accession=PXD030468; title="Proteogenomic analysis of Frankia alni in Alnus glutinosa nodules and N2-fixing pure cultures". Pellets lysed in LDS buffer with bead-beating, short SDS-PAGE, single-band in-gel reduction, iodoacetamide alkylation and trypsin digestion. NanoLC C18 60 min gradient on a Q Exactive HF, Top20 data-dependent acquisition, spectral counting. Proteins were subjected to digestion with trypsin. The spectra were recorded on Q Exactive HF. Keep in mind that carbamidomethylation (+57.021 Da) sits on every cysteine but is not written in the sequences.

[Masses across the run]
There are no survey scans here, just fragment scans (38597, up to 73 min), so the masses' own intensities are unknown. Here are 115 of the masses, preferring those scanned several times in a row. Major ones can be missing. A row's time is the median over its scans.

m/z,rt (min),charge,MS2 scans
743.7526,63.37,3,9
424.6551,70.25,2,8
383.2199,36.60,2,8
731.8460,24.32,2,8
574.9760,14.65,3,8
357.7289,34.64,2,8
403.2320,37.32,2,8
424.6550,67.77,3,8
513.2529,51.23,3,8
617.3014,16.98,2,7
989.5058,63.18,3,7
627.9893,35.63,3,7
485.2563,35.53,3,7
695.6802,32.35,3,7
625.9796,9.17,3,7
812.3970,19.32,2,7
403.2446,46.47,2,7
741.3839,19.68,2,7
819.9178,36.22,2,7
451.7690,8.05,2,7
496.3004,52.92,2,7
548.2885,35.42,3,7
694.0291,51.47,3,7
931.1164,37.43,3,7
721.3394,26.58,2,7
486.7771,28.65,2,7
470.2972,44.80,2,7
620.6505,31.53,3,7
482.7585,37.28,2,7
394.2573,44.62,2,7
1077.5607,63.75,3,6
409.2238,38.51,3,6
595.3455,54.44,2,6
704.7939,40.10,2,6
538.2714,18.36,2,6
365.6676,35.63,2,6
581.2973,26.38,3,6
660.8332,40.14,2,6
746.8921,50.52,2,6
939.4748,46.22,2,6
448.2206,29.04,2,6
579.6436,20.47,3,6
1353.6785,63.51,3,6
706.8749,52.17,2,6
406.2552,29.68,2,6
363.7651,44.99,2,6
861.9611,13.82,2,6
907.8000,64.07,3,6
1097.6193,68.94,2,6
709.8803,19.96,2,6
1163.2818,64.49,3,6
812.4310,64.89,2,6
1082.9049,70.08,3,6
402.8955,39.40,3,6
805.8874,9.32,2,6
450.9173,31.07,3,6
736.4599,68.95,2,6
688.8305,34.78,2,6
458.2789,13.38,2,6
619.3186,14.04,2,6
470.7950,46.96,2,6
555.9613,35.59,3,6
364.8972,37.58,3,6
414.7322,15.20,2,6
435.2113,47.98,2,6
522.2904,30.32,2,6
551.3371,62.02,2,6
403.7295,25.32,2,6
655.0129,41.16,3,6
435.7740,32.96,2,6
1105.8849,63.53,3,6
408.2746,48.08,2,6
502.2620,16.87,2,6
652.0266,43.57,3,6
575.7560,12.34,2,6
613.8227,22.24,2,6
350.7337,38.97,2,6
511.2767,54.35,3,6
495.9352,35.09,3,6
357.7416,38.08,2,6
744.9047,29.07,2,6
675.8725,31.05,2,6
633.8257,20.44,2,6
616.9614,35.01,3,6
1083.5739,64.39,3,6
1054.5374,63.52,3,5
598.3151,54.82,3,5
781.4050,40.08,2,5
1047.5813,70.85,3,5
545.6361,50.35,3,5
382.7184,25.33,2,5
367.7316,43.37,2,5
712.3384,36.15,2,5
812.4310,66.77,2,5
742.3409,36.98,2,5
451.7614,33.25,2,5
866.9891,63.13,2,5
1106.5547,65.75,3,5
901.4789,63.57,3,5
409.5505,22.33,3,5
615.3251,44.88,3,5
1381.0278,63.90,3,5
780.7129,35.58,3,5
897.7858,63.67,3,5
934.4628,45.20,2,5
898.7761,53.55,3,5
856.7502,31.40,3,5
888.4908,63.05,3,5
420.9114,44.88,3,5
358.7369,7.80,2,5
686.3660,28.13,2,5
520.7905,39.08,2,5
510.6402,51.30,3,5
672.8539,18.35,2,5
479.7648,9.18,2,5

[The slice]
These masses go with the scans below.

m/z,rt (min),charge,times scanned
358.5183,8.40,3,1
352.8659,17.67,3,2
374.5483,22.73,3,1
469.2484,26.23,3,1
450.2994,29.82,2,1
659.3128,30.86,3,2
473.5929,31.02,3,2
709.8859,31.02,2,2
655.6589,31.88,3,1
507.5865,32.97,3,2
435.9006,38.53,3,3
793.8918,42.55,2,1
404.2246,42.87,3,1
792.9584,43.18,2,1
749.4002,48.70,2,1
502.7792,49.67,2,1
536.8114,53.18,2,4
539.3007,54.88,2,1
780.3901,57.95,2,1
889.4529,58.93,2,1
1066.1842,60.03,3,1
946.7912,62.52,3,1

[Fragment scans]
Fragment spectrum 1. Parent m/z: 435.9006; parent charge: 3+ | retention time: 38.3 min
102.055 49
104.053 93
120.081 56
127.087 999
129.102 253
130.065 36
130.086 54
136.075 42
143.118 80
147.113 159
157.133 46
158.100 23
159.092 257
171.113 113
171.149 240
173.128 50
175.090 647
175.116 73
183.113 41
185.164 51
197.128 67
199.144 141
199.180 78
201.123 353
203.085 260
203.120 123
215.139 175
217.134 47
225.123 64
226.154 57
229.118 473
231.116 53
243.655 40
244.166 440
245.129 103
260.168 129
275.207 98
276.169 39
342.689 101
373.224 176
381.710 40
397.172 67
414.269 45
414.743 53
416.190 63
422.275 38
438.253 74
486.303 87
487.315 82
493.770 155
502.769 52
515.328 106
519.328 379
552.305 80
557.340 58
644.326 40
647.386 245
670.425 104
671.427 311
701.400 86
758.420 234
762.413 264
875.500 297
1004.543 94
Suggested sequence: AMVELDGAPFKK
Estimated confidence: secure, 99%
Peak identities: Imm-E (102.055) | Imm-M (104.053) | Imm-F (120.081) | y1-18 (129.102) | y1-17 (130.086) | y1 (147.113) | a2 (175.090) | b2 (203.085) | y4^2 (260.168) | y2 (275.207) | internal PFK (373.224) | y7^2 (381.710) | y3 (422.275) | y8^2 (438.253) | y9-18^2 (493.770) | y9^2 (502.769) | y4 (519.328) | y10^2 (552.305) | y6 (647.386) | y7 (762.413) | y8 (875.500) | y9 (1004.543)

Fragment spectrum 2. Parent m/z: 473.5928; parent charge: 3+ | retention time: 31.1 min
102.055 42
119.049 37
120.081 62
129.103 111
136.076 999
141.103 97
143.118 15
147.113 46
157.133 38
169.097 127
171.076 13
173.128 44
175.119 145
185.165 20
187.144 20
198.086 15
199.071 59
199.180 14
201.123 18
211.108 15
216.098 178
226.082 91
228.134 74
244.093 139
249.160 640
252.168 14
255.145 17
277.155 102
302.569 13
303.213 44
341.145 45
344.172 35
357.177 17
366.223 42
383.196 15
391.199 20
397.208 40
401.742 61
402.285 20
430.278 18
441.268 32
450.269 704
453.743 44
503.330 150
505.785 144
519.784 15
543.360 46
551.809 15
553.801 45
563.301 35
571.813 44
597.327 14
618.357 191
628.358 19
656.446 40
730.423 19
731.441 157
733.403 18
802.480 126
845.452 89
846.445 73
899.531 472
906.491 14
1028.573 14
Suggested sequence: YLNEPAIDTVKR
Estimated confidence: secure, 99%
Peak identities: Imm-E (102.055) | Imm-Y (136.076) | internal PA-28 (141.103) | internal PA (169.097) | internal TV-28 (173.128) | y1 (175.119) | internal TV (201.123) | internal NE-28 (216.098) | internal NE-18 (226.082) | internal LN (228.134) | internal NE (244.093) | a2 (249.160) | y4^2 (252.168) | b2 (277.155) | y2 (303.213) | internal NEP (341.145) | internal LNE (357.177) | y6^2 (366.223) | b3 (391.199) | internal PAID (397.208) | y7^2 (401.742) | y3 (402.285) | y8-18^2 (441.268) | y8^2 (450.269) | y4 (503.330) | y9-18^2 (505.785) | y10-17^2 (563.301) | y10^2 (571.813) | internal PAIDTV (597.327) | y5 (618.357) | y11^2 (628.358) | y6 (731.441) | y7 (802.480) | y8 (899.531) | y9 (1028.573)

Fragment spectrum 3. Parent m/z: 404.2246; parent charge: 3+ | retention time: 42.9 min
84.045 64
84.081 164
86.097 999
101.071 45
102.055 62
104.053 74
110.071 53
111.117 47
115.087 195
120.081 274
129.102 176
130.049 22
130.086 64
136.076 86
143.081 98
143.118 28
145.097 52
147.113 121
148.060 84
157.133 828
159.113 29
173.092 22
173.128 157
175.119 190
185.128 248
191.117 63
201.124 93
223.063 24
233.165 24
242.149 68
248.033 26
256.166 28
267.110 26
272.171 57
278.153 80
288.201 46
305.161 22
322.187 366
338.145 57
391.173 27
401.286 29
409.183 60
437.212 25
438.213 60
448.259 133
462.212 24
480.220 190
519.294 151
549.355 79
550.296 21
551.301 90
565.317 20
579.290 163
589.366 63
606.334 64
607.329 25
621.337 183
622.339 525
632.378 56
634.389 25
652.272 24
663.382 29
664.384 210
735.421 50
Suggested sequence: EHAAAVLAGLMK
Estimated confidence: secure, 99%
Peak identities: Imm-E-18 (84.045) | Imm-K-17 (84.081) | Imm-L/I (86.097) | a1 (102.055) | Imm-M (104.053) | Imm-H (110.071) | y1-18 (129.102) | y1-17 (130.086) | y1 (147.113) | internal AAV (242.149) | b2 (267.110) | y2 (278.153) | b3 (338.145) | b4-18 (391.173) | b4 (409.183) | y4 (448.259) | b5-18 (462.212) | b5 (480.220) | y5 (519.294) | b6 (579.290) | y6 (632.378)

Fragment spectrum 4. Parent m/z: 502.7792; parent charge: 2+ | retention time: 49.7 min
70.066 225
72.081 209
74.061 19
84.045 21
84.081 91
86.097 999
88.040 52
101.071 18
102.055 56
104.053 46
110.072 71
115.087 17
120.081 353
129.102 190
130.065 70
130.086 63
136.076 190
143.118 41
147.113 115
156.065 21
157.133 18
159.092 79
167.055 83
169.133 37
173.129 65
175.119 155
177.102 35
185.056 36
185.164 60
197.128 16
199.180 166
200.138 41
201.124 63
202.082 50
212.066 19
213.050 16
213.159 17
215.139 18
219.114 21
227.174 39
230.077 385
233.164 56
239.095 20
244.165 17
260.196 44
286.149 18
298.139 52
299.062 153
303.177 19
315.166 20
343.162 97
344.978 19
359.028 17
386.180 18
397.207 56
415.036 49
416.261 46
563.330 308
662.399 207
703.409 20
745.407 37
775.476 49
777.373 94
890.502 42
Suggested sequence: DNLVFLQR
Estimated confidence: secure, 99%
Peak identities: Imm-V (72.081) | Imm-Q-17 (84.045) | Imm-L/I (86.097) | a1 (88.040) | Imm-Q (101.071) | Imm-F (120.081) | y1 (175.119) | internal LV-28 (185.164) | a2 (202.082) | b2-18 (212.066) | b2-17 (213.050) | internal LV (213.159) | b2 (230.077) | y2-17 (286.149) | y2 (303.177) | a3 (315.166) | b3 (343.162) | y3 (416.261) | y4 (563.330) | y5 (662.399) | y6 (775.476)

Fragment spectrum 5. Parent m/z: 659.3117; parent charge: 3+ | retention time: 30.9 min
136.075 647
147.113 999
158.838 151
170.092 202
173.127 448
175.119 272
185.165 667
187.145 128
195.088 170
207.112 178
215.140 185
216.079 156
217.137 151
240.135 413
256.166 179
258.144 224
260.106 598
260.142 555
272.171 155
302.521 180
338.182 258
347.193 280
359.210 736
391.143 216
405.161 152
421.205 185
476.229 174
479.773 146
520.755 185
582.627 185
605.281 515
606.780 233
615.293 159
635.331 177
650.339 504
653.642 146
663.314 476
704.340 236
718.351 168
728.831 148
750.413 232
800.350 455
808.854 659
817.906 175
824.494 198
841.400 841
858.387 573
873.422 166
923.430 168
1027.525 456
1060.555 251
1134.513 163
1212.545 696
Suggested sequence: MKVCMLGDAQHVEEAEK with an M+1 precursor
Estimated confidence: secure, 99%
Peak identities: y1 (147.113) | y2-18 (258.144) | internal VC (260.106) | b2 (260.142) | y3 (347.193) | b3 (359.210) | internal VCM (391.143) | internal CML (405.161) | y7^2 (421.205) | y4 (476.229) | y9^2 (520.755) | y5 (605.281) | y11^2 (606.780) | y16^3 (615.293) | y12^2 (663.314) | y6 (704.340) | y13^2 (728.831) | y14-17^2 (800.350) | y14^2 (808.854) | y7 (841.400) | y15^2 (858.387) | b10 (1134.513) | y11 (1212.545)

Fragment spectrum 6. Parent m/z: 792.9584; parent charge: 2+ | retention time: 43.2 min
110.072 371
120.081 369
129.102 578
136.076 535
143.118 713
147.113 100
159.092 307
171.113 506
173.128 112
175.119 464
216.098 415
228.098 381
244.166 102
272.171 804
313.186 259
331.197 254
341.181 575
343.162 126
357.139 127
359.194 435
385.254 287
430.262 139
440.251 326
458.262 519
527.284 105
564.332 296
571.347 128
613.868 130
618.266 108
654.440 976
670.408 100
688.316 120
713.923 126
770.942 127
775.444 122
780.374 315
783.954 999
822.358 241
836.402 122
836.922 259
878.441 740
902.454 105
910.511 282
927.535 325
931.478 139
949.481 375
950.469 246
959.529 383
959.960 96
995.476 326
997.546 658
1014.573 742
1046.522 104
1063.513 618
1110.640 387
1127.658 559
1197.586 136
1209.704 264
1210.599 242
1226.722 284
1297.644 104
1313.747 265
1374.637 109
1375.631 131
Suggested sequence: ASSIVISGTDIIRPR
Estimated confidence: secure, 99%
Peak identities: y1 (175.119) | b3-18 (228.098) | y2 (272.171) | a4 (331.197) | b4-18 (341.181) | b4 (359.194) | b5-18 (440.251) | b5 (458.262) | y10^2 (564.332) | b6 (571.347) | y11^2 (613.868) | y5 (654.440) | y12^2 (670.408) | y13^2 (713.923) | prec-18^2 (783.954) | y8-17 (910.511) | y8 (927.535) | b10 (931.478) | y9-17 (997.546) | y9 (1014.573) | y10-17 (1110.640) | y10 (1127.658) | y11-17 (1209.704) | y11 (1226.722) | b13 (1313.747)

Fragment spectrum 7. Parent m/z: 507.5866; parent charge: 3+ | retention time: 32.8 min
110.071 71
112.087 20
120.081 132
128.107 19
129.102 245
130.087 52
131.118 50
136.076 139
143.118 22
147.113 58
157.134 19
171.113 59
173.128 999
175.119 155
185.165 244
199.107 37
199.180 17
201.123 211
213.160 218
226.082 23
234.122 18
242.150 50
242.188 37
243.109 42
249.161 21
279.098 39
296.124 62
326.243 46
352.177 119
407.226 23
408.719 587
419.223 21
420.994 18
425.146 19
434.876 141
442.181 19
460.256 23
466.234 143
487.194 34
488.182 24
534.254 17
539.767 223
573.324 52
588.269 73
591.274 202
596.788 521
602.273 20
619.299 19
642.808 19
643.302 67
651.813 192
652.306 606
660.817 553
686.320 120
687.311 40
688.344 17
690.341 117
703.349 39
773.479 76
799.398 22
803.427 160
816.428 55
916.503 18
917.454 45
Suggested sequence: SLQNFDIGGERER
Estimated confidence: secure, 99%
Peak identities: Imm-R-17 (112.087) | Imm-F (120.081) | internal IG-28 (143.118) | internal IG (171.113) | a2 (173.128) | y1 (175.119) | b2 (201.123) | internal LQ (242.150) | internal QN (243.109) | y6^2 (352.177) | y7^2 (408.719) | y8^2 (466.234) | y9^2 (539.767) | y10-17^2 (588.269) | y10^2 (596.788) | y11-18^2 (651.813) | y11-17^2 (652.306) | y11^2 (660.817) | y6-17 (686.320) | b6-18 (687.311) | y6 (703.349) | y7-17 (799.398) | y7 (816.428)

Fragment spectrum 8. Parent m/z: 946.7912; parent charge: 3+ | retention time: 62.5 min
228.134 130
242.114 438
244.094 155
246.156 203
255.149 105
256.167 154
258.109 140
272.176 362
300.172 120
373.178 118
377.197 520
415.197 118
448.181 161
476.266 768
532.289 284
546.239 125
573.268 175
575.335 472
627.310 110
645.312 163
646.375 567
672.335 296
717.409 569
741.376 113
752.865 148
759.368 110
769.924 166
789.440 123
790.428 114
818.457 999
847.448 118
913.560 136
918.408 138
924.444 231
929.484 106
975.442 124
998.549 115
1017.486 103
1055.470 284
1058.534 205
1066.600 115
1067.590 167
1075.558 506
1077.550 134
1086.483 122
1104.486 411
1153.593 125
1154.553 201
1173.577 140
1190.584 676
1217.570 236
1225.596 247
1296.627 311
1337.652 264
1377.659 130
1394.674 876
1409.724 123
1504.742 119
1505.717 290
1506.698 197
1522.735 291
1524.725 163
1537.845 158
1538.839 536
Suggested sequence: WIDSAVSSEELVQGFDQETAAVVMAR
Estimated confidence: secure, 99%
Peak identities: internal VQ (228.134) | internal DQ (244.094) | y2 (246.156) | internal QE (258.109) | a2 (272.176) | b2 (300.172) | y3 (377.197) | b3 (415.197) | internal QGFD (448.181) | y4 (476.266) | b5 (573.268) | y5 (575.335) | y6 (646.375) | b6 (672.335) | y7 (717.409) | y14-18^2 (752.865) | b7 (759.368) | y8 (818.457) | y9-18 (929.484) | b9 (975.442) | y10-17 (1058.534) | y10 (1075.558) | b10-18 (1086.483) | b10 (1104.486) | y11 (1190.584) | b11 (1217.570) | y12 (1337.652) | y13-17 (1377.659) | y13 (1394.674) | y14-17 (1505.717) | y14 (1522.735)

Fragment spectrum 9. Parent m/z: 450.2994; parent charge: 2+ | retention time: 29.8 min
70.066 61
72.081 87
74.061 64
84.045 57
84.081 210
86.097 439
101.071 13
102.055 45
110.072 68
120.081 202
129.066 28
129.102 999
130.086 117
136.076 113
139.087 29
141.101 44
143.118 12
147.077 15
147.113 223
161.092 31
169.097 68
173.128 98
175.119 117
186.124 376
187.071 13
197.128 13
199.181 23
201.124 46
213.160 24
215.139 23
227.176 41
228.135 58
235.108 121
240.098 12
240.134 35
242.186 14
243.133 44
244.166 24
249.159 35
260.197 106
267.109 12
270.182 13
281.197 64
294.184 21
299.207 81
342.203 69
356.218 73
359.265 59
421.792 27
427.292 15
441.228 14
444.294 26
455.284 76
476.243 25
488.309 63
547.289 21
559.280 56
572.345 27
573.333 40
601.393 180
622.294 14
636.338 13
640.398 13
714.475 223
Suggested sequence: none found

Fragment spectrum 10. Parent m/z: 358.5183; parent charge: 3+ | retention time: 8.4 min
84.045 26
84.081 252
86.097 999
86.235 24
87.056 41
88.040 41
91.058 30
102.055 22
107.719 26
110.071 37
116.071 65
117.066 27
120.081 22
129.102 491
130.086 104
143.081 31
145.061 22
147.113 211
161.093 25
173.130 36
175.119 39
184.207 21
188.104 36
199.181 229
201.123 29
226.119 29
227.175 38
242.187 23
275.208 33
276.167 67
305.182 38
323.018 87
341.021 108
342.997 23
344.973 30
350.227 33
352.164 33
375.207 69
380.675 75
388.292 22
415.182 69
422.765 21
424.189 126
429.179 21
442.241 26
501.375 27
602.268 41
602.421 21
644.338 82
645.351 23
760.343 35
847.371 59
Suggested sequence: ILSGTCHSAK
Estimated confidence: secure, 99%
Peak identities: Imm-K-17 (84.081) | Imm-L/I (86.097) | Imm-H (110.071) | internal SG-28 (117.066) | y1-18 (129.102) | y1-17 (130.086) | internal SG (145.061) | y1 (147.113) | a2 (199.181) | y2-17 (201.123) | b2 (227.175) | y3 (305.182) | y6^2 (352.164) | y7^2 (380.675) | y8-18^2 (415.182) | y8^2 (424.189) | y4 (442.241) | y5 (602.268) | y7 (760.343) | y8 (847.371)

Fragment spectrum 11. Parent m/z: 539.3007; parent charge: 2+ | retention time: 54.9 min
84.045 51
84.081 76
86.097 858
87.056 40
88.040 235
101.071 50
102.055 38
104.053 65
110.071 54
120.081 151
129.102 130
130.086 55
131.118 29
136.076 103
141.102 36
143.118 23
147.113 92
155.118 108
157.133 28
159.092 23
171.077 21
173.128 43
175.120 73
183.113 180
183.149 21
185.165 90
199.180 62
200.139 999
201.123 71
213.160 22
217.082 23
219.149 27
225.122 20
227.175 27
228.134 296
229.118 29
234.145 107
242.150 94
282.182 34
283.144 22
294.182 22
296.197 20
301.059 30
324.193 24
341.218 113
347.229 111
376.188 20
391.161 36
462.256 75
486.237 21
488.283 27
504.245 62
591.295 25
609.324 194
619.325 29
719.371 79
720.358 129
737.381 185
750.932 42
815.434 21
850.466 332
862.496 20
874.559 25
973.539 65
Suggested sequence: no reliable match

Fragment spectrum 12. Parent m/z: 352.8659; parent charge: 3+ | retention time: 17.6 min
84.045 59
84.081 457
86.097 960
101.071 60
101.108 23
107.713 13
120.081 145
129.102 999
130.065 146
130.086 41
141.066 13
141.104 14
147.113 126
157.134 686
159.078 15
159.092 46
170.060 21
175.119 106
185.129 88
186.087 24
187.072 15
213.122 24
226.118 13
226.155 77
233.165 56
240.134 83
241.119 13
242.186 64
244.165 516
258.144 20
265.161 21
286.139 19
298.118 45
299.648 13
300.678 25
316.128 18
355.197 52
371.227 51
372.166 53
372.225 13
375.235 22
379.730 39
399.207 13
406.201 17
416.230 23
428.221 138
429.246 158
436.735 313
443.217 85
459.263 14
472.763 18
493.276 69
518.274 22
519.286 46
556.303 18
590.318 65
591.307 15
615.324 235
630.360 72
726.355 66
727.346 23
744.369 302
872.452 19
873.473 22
Suggested sequence: AIKEWGQPK
Estimated confidence: secure, 99%
Peak identities: Imm-E-18 (84.045) | Imm-K-17 (84.081) | Imm-L/I (86.097) | Imm-Q (101.071) | Imm-K (101.108) | y1-18 (129.102) | y1-17 (130.086) | y1 (147.113) | a2 (157.134) | Imm-W (159.092) | b2 (185.129) | internal GQ (186.087) | b4-17^2 (213.122) | internal QP (226.118) | y2-18 (226.155) | internal KE-18 (240.134) | internal IK (242.186) | y2 (244.165) | internal KE (258.144) | internal EW-18 (298.118) | internal EW (316.128) | y3-17 (355.197) | internal IKE (371.227) | internal WGQ (372.166) | y3 (372.225) | y7-17^2 (428.221) | y4 (429.246) | y7^2 (436.735) | y8^2 (493.276) | y5 (615.324) | y6-18 (726.355) | y6-17 (727.346) | y6 (744.369)

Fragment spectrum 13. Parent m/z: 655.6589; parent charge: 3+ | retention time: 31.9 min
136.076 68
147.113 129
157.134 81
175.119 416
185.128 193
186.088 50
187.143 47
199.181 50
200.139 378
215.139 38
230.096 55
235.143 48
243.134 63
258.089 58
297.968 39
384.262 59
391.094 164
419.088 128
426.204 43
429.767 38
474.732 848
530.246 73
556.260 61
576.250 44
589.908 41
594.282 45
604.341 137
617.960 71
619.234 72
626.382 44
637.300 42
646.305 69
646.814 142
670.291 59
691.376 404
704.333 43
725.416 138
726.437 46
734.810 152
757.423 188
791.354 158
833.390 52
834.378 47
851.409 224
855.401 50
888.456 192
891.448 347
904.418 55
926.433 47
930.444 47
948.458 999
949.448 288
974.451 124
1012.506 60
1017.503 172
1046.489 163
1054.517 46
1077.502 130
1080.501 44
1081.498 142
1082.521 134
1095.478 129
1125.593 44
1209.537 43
Suggested sequence: IAAKLEMMEPCSSVKDR
Estimated confidence: secure, 99%
Peak identities: a2 (157.134) | y1 (175.119) | b2 (185.128) | internal AK (200.139) | internal LE-28 (215.139) | internal PC-28 (230.096) | internal LE (243.134) | internal PC (258.089) | b4 (384.262) | y7^2 (426.204) | y8^2 (474.732) | y9-18^2 (530.246) | y15^3 (594.282) | y5 (604.341) | y16^3 (617.960) | b6 (626.382) | y11^2 (670.291) | y6 (691.376) | y12^2 (734.810) | b7 (757.423) | y13^2 (791.354) | y7-18 (833.390) | y7-17 (834.378) | y7 (851.409) | y14^2 (855.401) | b8 (888.456) | y16^2 (926.433) | y8-18 (930.444) | y8 (948.458) | b9 (1017.503) | y9 (1077.502)

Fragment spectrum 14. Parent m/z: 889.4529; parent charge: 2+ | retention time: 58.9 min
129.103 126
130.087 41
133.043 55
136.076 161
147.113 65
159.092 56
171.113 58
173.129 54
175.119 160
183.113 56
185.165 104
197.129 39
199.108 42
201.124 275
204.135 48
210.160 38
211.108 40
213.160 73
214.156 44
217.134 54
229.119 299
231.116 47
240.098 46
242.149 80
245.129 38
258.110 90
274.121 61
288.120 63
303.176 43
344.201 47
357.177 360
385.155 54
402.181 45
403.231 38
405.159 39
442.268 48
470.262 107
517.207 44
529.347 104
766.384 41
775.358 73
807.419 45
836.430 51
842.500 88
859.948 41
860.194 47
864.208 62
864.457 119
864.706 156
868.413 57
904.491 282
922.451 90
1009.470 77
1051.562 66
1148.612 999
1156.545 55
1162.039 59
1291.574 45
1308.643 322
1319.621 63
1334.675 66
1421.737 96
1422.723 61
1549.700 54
Suggested sequence: VEQLCPFPYDLIQR
Estimated confidence: secure, 99%
Peak identities: Imm-C(cam) (133.043) | Imm-Y (136.076) | y1 (175.119) | a2 (201.124) | b2-18 (211.108) | internal QL-28 (214.156) | internal PF-28 (217.134) | b2 (229.119) | internal EQ-18 (240.098) | internal QL (242.149) | internal PF (245.129) | internal EQ (258.110) | internal LC (274.121) | y2 (303.176) | b3 (357.177) | internal QLC (402.181) | internal CPF (405.159) | a4 (442.268) | b4 (470.262) | y4 (529.347) | y12-18^2 (766.384) | y7 (904.491) | y8 (1051.562) | y9 (1148.612) | y10 (1308.643) | y11 (1421.737)

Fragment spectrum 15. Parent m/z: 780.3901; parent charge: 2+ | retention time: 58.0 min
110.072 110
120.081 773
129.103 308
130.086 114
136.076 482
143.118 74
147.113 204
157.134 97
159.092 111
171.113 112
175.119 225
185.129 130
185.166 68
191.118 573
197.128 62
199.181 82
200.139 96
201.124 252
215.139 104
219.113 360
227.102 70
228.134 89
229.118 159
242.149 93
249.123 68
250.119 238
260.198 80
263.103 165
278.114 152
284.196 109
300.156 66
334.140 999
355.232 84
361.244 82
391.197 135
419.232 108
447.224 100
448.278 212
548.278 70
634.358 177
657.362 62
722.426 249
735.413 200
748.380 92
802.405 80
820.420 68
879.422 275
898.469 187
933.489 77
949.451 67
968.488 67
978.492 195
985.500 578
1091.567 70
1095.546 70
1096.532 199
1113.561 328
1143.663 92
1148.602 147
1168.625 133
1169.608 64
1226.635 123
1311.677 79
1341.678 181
Suggested sequence: FTYGLVMEEITTR
Estimated confidence: probable, 85%
Peak identities: Imm-F (120.081) | Imm-Y (136.076) | y1 (175.119) | b2 (249.123) | y6 (748.380) | y7 (879.422) | y8 (978.492) | y9 (1091.567) | y10 (1148.602) | y11 (1311.677)

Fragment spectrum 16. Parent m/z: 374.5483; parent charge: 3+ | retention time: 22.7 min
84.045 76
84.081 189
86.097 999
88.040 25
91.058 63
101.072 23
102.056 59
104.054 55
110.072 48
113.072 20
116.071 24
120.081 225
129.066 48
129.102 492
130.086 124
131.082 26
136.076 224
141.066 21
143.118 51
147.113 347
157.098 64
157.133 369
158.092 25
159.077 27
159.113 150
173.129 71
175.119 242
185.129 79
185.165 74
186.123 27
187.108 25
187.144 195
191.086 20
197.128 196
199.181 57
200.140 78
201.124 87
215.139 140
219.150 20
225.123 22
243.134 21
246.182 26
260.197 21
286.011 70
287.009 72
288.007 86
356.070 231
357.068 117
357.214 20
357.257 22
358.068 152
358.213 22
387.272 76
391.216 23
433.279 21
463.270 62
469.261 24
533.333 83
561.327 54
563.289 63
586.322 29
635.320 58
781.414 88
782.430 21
Suggested sequence: no confident match

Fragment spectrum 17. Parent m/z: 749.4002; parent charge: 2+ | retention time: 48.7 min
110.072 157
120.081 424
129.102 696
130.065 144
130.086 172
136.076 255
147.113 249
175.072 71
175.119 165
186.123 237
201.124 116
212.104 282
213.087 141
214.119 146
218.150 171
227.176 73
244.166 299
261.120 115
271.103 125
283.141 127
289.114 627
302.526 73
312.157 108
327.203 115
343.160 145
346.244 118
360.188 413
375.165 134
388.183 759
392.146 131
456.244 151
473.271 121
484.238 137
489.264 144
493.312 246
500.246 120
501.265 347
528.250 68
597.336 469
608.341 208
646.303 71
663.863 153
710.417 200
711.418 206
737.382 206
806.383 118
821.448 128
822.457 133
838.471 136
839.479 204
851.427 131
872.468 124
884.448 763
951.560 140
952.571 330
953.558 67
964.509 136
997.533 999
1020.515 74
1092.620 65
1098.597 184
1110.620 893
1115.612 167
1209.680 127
Suggested sequence: SSNVLLFEDFKAK
Estimated confidence: uncertain, 50%
Close rivals: SSNVLIFEDFKAK [uncertain, 50%]
The I/L forms fit the peaks equally well.
Peak identities, assuming the first: Imm-F (120.081) | y1-18 (129.102) | y1-17 (130.086) | y1 (147.113) | b2 (175.072) | internal NV-28 (186.123) | y2-17 (201.124) | internal NV (214.119) | y2 (218.150) | internal LL (227.176) | a3 (261.120) | b3-18 (271.103) | b3 (289.114) | internal NVL (327.203) | y3 (346.244) | y6-18^2 (360.188) | b4 (388.183) | internal FED (392.146) | a5 (473.271) | b5-17 (484.238) | y4 (493.312) | b5 (501.265) | y5 (608.341) | y6 (737.382) | y7 (884.448) | y8 (997.533) | y9 (1110.620) | y10 (1209.680)

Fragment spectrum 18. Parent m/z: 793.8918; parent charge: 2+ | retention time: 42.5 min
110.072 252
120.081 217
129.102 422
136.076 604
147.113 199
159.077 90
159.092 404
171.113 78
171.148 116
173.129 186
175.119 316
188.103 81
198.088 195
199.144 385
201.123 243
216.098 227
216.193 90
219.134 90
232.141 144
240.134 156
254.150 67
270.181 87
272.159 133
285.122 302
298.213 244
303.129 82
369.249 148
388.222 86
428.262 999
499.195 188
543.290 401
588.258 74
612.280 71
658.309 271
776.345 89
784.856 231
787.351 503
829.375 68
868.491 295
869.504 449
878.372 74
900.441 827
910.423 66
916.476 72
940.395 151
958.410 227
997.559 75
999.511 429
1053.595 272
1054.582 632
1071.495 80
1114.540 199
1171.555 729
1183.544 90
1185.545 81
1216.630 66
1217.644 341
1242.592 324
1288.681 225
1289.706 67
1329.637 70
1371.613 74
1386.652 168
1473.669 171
Suggested sequence: ISGSAGDVLEDDPVGR
Estimated confidence: probable, 90%
Peak identities: internal SA (159.077) | a2 (173.129) | y1 (175.119) | internal GSA-18 (198.088) | b2 (201.123) | internal GSA (216.098) | y2 (232.141) | b3-18 (240.134) | internal PVG (254.150) | internal SGSA (303.129) | y4 (428.262) | y5 (543.290) | b7 (588.258) | y6 (658.309) | y7 (787.351) | y8 (900.441) | y9 (999.511) | y10 (1114.540) | y11 (1171.555) | y12 (1242.592) | y13 (1329.637) | y14 (1386.652) | y15 (1473.669)

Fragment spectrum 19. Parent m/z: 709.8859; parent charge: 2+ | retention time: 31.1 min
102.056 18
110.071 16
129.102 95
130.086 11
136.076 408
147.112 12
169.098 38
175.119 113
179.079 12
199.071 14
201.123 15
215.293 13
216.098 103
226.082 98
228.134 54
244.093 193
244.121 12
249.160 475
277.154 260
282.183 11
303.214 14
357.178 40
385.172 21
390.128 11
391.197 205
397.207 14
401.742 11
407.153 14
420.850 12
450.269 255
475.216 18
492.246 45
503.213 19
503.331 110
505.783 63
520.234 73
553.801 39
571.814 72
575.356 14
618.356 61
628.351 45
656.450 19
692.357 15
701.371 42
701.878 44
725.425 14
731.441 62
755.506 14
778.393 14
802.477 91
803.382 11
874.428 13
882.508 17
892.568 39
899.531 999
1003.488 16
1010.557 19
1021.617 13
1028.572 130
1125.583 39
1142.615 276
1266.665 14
Same neutral mass as scan 2, at another charge and at about the same time. Recurring here: that scan's y6, y7, y7^2, y8, y8^2, y9, y10^2 and y11^2.
Suggested sequence: YLNEPAIDTVKR
Estimated confidence: secure, 99%
Peak identities: Imm-E (102.056) | Imm-Y (136.076) | internal PA (169.098) | y1 (175.119) | internal TV (201.123) | internal NE-28 (216.098) | internal NE-18 (226.082) | internal LN (228.134) | internal NE (244.093) | a2 (249.160) | b2 (277.154) | internal PAI (282.183) | y2 (303.214) | internal LNE (357.178) | b3 (391.197) | internal PAID (397.207) | y7^2 (401.742) | y8^2 (450.269) | a4 (492.246) | b4-17 (503.213) | y4 (503.331) | y9-18^2 (505.783) | b4 (520.234) | y10^2 (571.814) | y5 (618.356) | y11^2 (628.351) | prec-17^2 (701.371) | prec-17^2 13C (701.878) | y6 (731.441) | y7 (802.477) | y8-17 (882.508) | y8 (899.531) | y9-18 (1010.557) | y9 (1028.572) | y10-17 (1125.583) | y10 (1142.615)

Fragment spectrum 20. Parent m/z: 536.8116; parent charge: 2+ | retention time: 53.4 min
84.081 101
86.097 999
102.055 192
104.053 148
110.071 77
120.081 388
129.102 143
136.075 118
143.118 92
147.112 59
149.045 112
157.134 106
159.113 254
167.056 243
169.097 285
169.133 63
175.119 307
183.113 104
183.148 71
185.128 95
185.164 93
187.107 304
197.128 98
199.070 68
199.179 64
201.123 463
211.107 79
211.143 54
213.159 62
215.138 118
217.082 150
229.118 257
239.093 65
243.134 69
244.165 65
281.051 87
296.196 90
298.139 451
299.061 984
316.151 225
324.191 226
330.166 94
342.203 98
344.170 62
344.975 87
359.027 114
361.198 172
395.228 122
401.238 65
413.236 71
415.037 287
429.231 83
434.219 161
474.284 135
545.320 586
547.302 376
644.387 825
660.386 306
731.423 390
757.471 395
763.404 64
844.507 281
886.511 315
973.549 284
Suggested sequence: VSEIVALWR
Estimated confidence: uncertain, 50%
Close rivals: VSEIVAIWR [uncertain, 50%]
The I/L forms fit the peaks equally well.
Peak identities, assuming the first: Imm-L/I (86.097) | Imm-E (102.055) | internal AL-28 (157.134) | a2 (159.113) | b2-18 (169.097) | y1 (175.119) | internal AL (185.128) | internal IV-28 (185.164) | b2 (187.107) | internal SE-18 (199.070) | internal IV (213.159) | internal EI-28 (215.138) | internal SE (217.082) | internal EI (243.134) | b3-18 (298.139) | b3 (316.151) | internal EIV-18 (324.191) | internal SEI (330.166) | internal EIV (342.203) | y2-17 (344.170) | y2 (361.198) | a4 (401.238) | internal EIVA (413.236) | b4 (429.231) | y3 (474.284) | y4 (545.320) | y5 (644.387) | y6 (757.471) | y7 (886.511) | y8 (973.549)

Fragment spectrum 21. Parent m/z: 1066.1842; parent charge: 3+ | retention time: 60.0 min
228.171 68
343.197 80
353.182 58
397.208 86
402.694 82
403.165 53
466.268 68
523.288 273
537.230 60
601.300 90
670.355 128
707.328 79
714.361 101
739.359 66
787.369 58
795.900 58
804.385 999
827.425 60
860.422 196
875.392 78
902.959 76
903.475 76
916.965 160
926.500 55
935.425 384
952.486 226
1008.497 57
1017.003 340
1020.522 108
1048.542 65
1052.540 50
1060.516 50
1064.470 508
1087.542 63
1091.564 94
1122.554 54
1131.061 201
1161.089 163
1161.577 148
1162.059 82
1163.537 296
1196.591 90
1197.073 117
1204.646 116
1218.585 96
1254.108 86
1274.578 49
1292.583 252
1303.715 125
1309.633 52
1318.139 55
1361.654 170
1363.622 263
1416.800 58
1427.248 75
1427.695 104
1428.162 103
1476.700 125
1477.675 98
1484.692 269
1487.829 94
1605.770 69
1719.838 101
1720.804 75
Suggested sequence: VKDMSQADFGRLELELAEVEMPGLMACR with an M+1 precursor
Estimated confidence: uncertain, 50%
Close rivals: VKDMSQADFGRLEIELAEVEMPGLMACR with an M+1 precursor [uncertain, 50%]
The I/L forms fit the peaks equally well.
Peak identities, assuming the first: b2 (228.171) | b3 (343.197) | y7^2 (402.694) | y4 (537.230) | y6 (707.328) | b13^2 (739.359) | b14^2 (795.900) | y7 (804.385) | b15^2 (860.422) | b8 (875.392) | b16^2 (916.965) | y8 (935.425) | b17^2 (952.486) | b18-17^2 (1008.497) | b18^2 (1017.003) | y9 (1064.470) | y19^2 (1087.542) | b20-17^2 (1122.554) | b20^2 (1131.061) | y10 (1163.537) | b21^2 (1196.591) | y21^2 (1218.585) | y22^2 (1254.108) | y11-18 (1274.578) | y11 (1292.583) | y23-17^2 (1309.633) | y23^2 (1318.139) | y24^2 (1361.654) | y12 (1363.622) | y13 (1476.700) | y26^2 (1484.692) | b15 (1719.838)

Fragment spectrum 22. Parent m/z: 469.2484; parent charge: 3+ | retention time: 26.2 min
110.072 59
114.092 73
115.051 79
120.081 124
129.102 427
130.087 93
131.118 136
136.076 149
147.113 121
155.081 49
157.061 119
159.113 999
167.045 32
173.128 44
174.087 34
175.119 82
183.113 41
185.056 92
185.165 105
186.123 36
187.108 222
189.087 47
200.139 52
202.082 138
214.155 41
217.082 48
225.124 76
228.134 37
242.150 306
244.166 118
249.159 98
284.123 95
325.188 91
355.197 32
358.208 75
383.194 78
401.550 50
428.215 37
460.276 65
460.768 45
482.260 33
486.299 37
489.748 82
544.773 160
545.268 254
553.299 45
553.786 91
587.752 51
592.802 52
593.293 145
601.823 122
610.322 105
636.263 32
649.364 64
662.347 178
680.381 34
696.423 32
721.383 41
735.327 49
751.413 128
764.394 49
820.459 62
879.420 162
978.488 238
Suggested sequence: SVIQVDDYKNPK
Estimated confidence: probable, 95%
Peak identities: y1-18 (129.102) | y1-17 (130.087) | Imm-Y (136.076) | y1 (147.113) | a2 (159.113) | b2 (187.108) | internal QV-28 (200.139) | internal IQ-28 (214.155) | internal QV (228.134) | internal IQ (242.150) | y2 (244.166) | y5^2 (325.188) | y3 (358.208) | y4 (486.299) | y8^2 (489.748) | y9-18^2 (544.773) | y9-17^2 (545.268) | y10^2 (610.322) | y5 (649.364) | y6 (764.394) | y7 (879.420) | y8 (978.488)

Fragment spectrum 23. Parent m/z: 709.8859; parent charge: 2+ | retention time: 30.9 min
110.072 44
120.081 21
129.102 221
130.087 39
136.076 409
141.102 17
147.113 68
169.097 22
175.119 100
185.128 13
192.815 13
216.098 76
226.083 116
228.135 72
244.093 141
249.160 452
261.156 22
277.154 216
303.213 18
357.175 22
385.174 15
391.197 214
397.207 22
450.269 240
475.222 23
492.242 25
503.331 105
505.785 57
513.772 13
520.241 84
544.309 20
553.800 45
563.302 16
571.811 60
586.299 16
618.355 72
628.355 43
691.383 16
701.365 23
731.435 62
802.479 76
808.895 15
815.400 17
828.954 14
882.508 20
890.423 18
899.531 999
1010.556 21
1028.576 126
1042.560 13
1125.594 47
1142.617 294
The same precursor as scan 19 and at about the same time. The peaks in common include scan 19's y6, y7, y8, y8^2, y9, y10, y10^2 and y11^2.
Suggested sequence: YLNEPAIDTVKR
Estimated confidence: secure, 99%
Peak identities: Imm-Y (136.076) | internal PA-28 (141.102) | internal PA (169.097) | y1 (175.119) | internal AI (185.128) | internal NE-28 (216.098) | internal NE-18 (226.083) | internal LN (228.135) | internal NE (244.093) | a2 (249.160) | b2 (277.154) | y2 (303.213) | internal LNE (357.175) | b3 (391.197) | internal PAID (397.207) | y8^2 (450.269) | a4 (492.242) | y4 (503.331) | y9-18^2 (505.785) | b4 (520.241) | y10-17^2 (563.302) | y10^2 (571.811) | y5 (618.355) | y11^2 (628.355) | prec-17^2 (701.365) | y6 (731.435) | y7 (802.479) | y8-17 (882.508) | y8 (899.531) | y9-18 (1010.556) | y9 (1028.576) | y10-17 (1125.594) | y10 (1142.617)

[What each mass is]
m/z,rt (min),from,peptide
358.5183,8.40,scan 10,ILSGTCHSAK
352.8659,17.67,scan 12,AIKEWGQPK
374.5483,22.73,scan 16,not assigned
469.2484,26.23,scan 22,SVIQVDDYKNPK
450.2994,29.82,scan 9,not assigned
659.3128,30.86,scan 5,MKVCMLGDAQHVEEAEK with an M+1 precursor
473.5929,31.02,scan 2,YLNEPAIDTVKR
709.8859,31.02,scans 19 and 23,YLNEPAIDTVKR
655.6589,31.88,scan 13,IAAKLEMMEPCSSVKDR
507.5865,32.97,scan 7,SLQNFDIGGERER
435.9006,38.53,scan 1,AMVELDGAPFKK
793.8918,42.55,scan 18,ISGSAGDVLEDDPVGR
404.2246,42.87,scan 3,EHAAAVLAGLMK
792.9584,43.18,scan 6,ASSIVISGTDIIRPR
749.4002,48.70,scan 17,SSNVLLFEDFKAK (I or L uncertain)
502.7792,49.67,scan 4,DNLVFLQR
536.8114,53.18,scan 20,VSEIVALWR (I or L uncertain)
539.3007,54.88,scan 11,not assigned
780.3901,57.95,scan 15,FTYGLVMEEITTR
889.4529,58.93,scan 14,VEQLCPFPYDLIQR
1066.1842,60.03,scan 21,VKDMSQADFGRLELELAEVEMPGLMACR with an M+1 precursor (I or L uncertain)
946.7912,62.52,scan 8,WIDSAVSSEELVQGFDQETAAVVMAR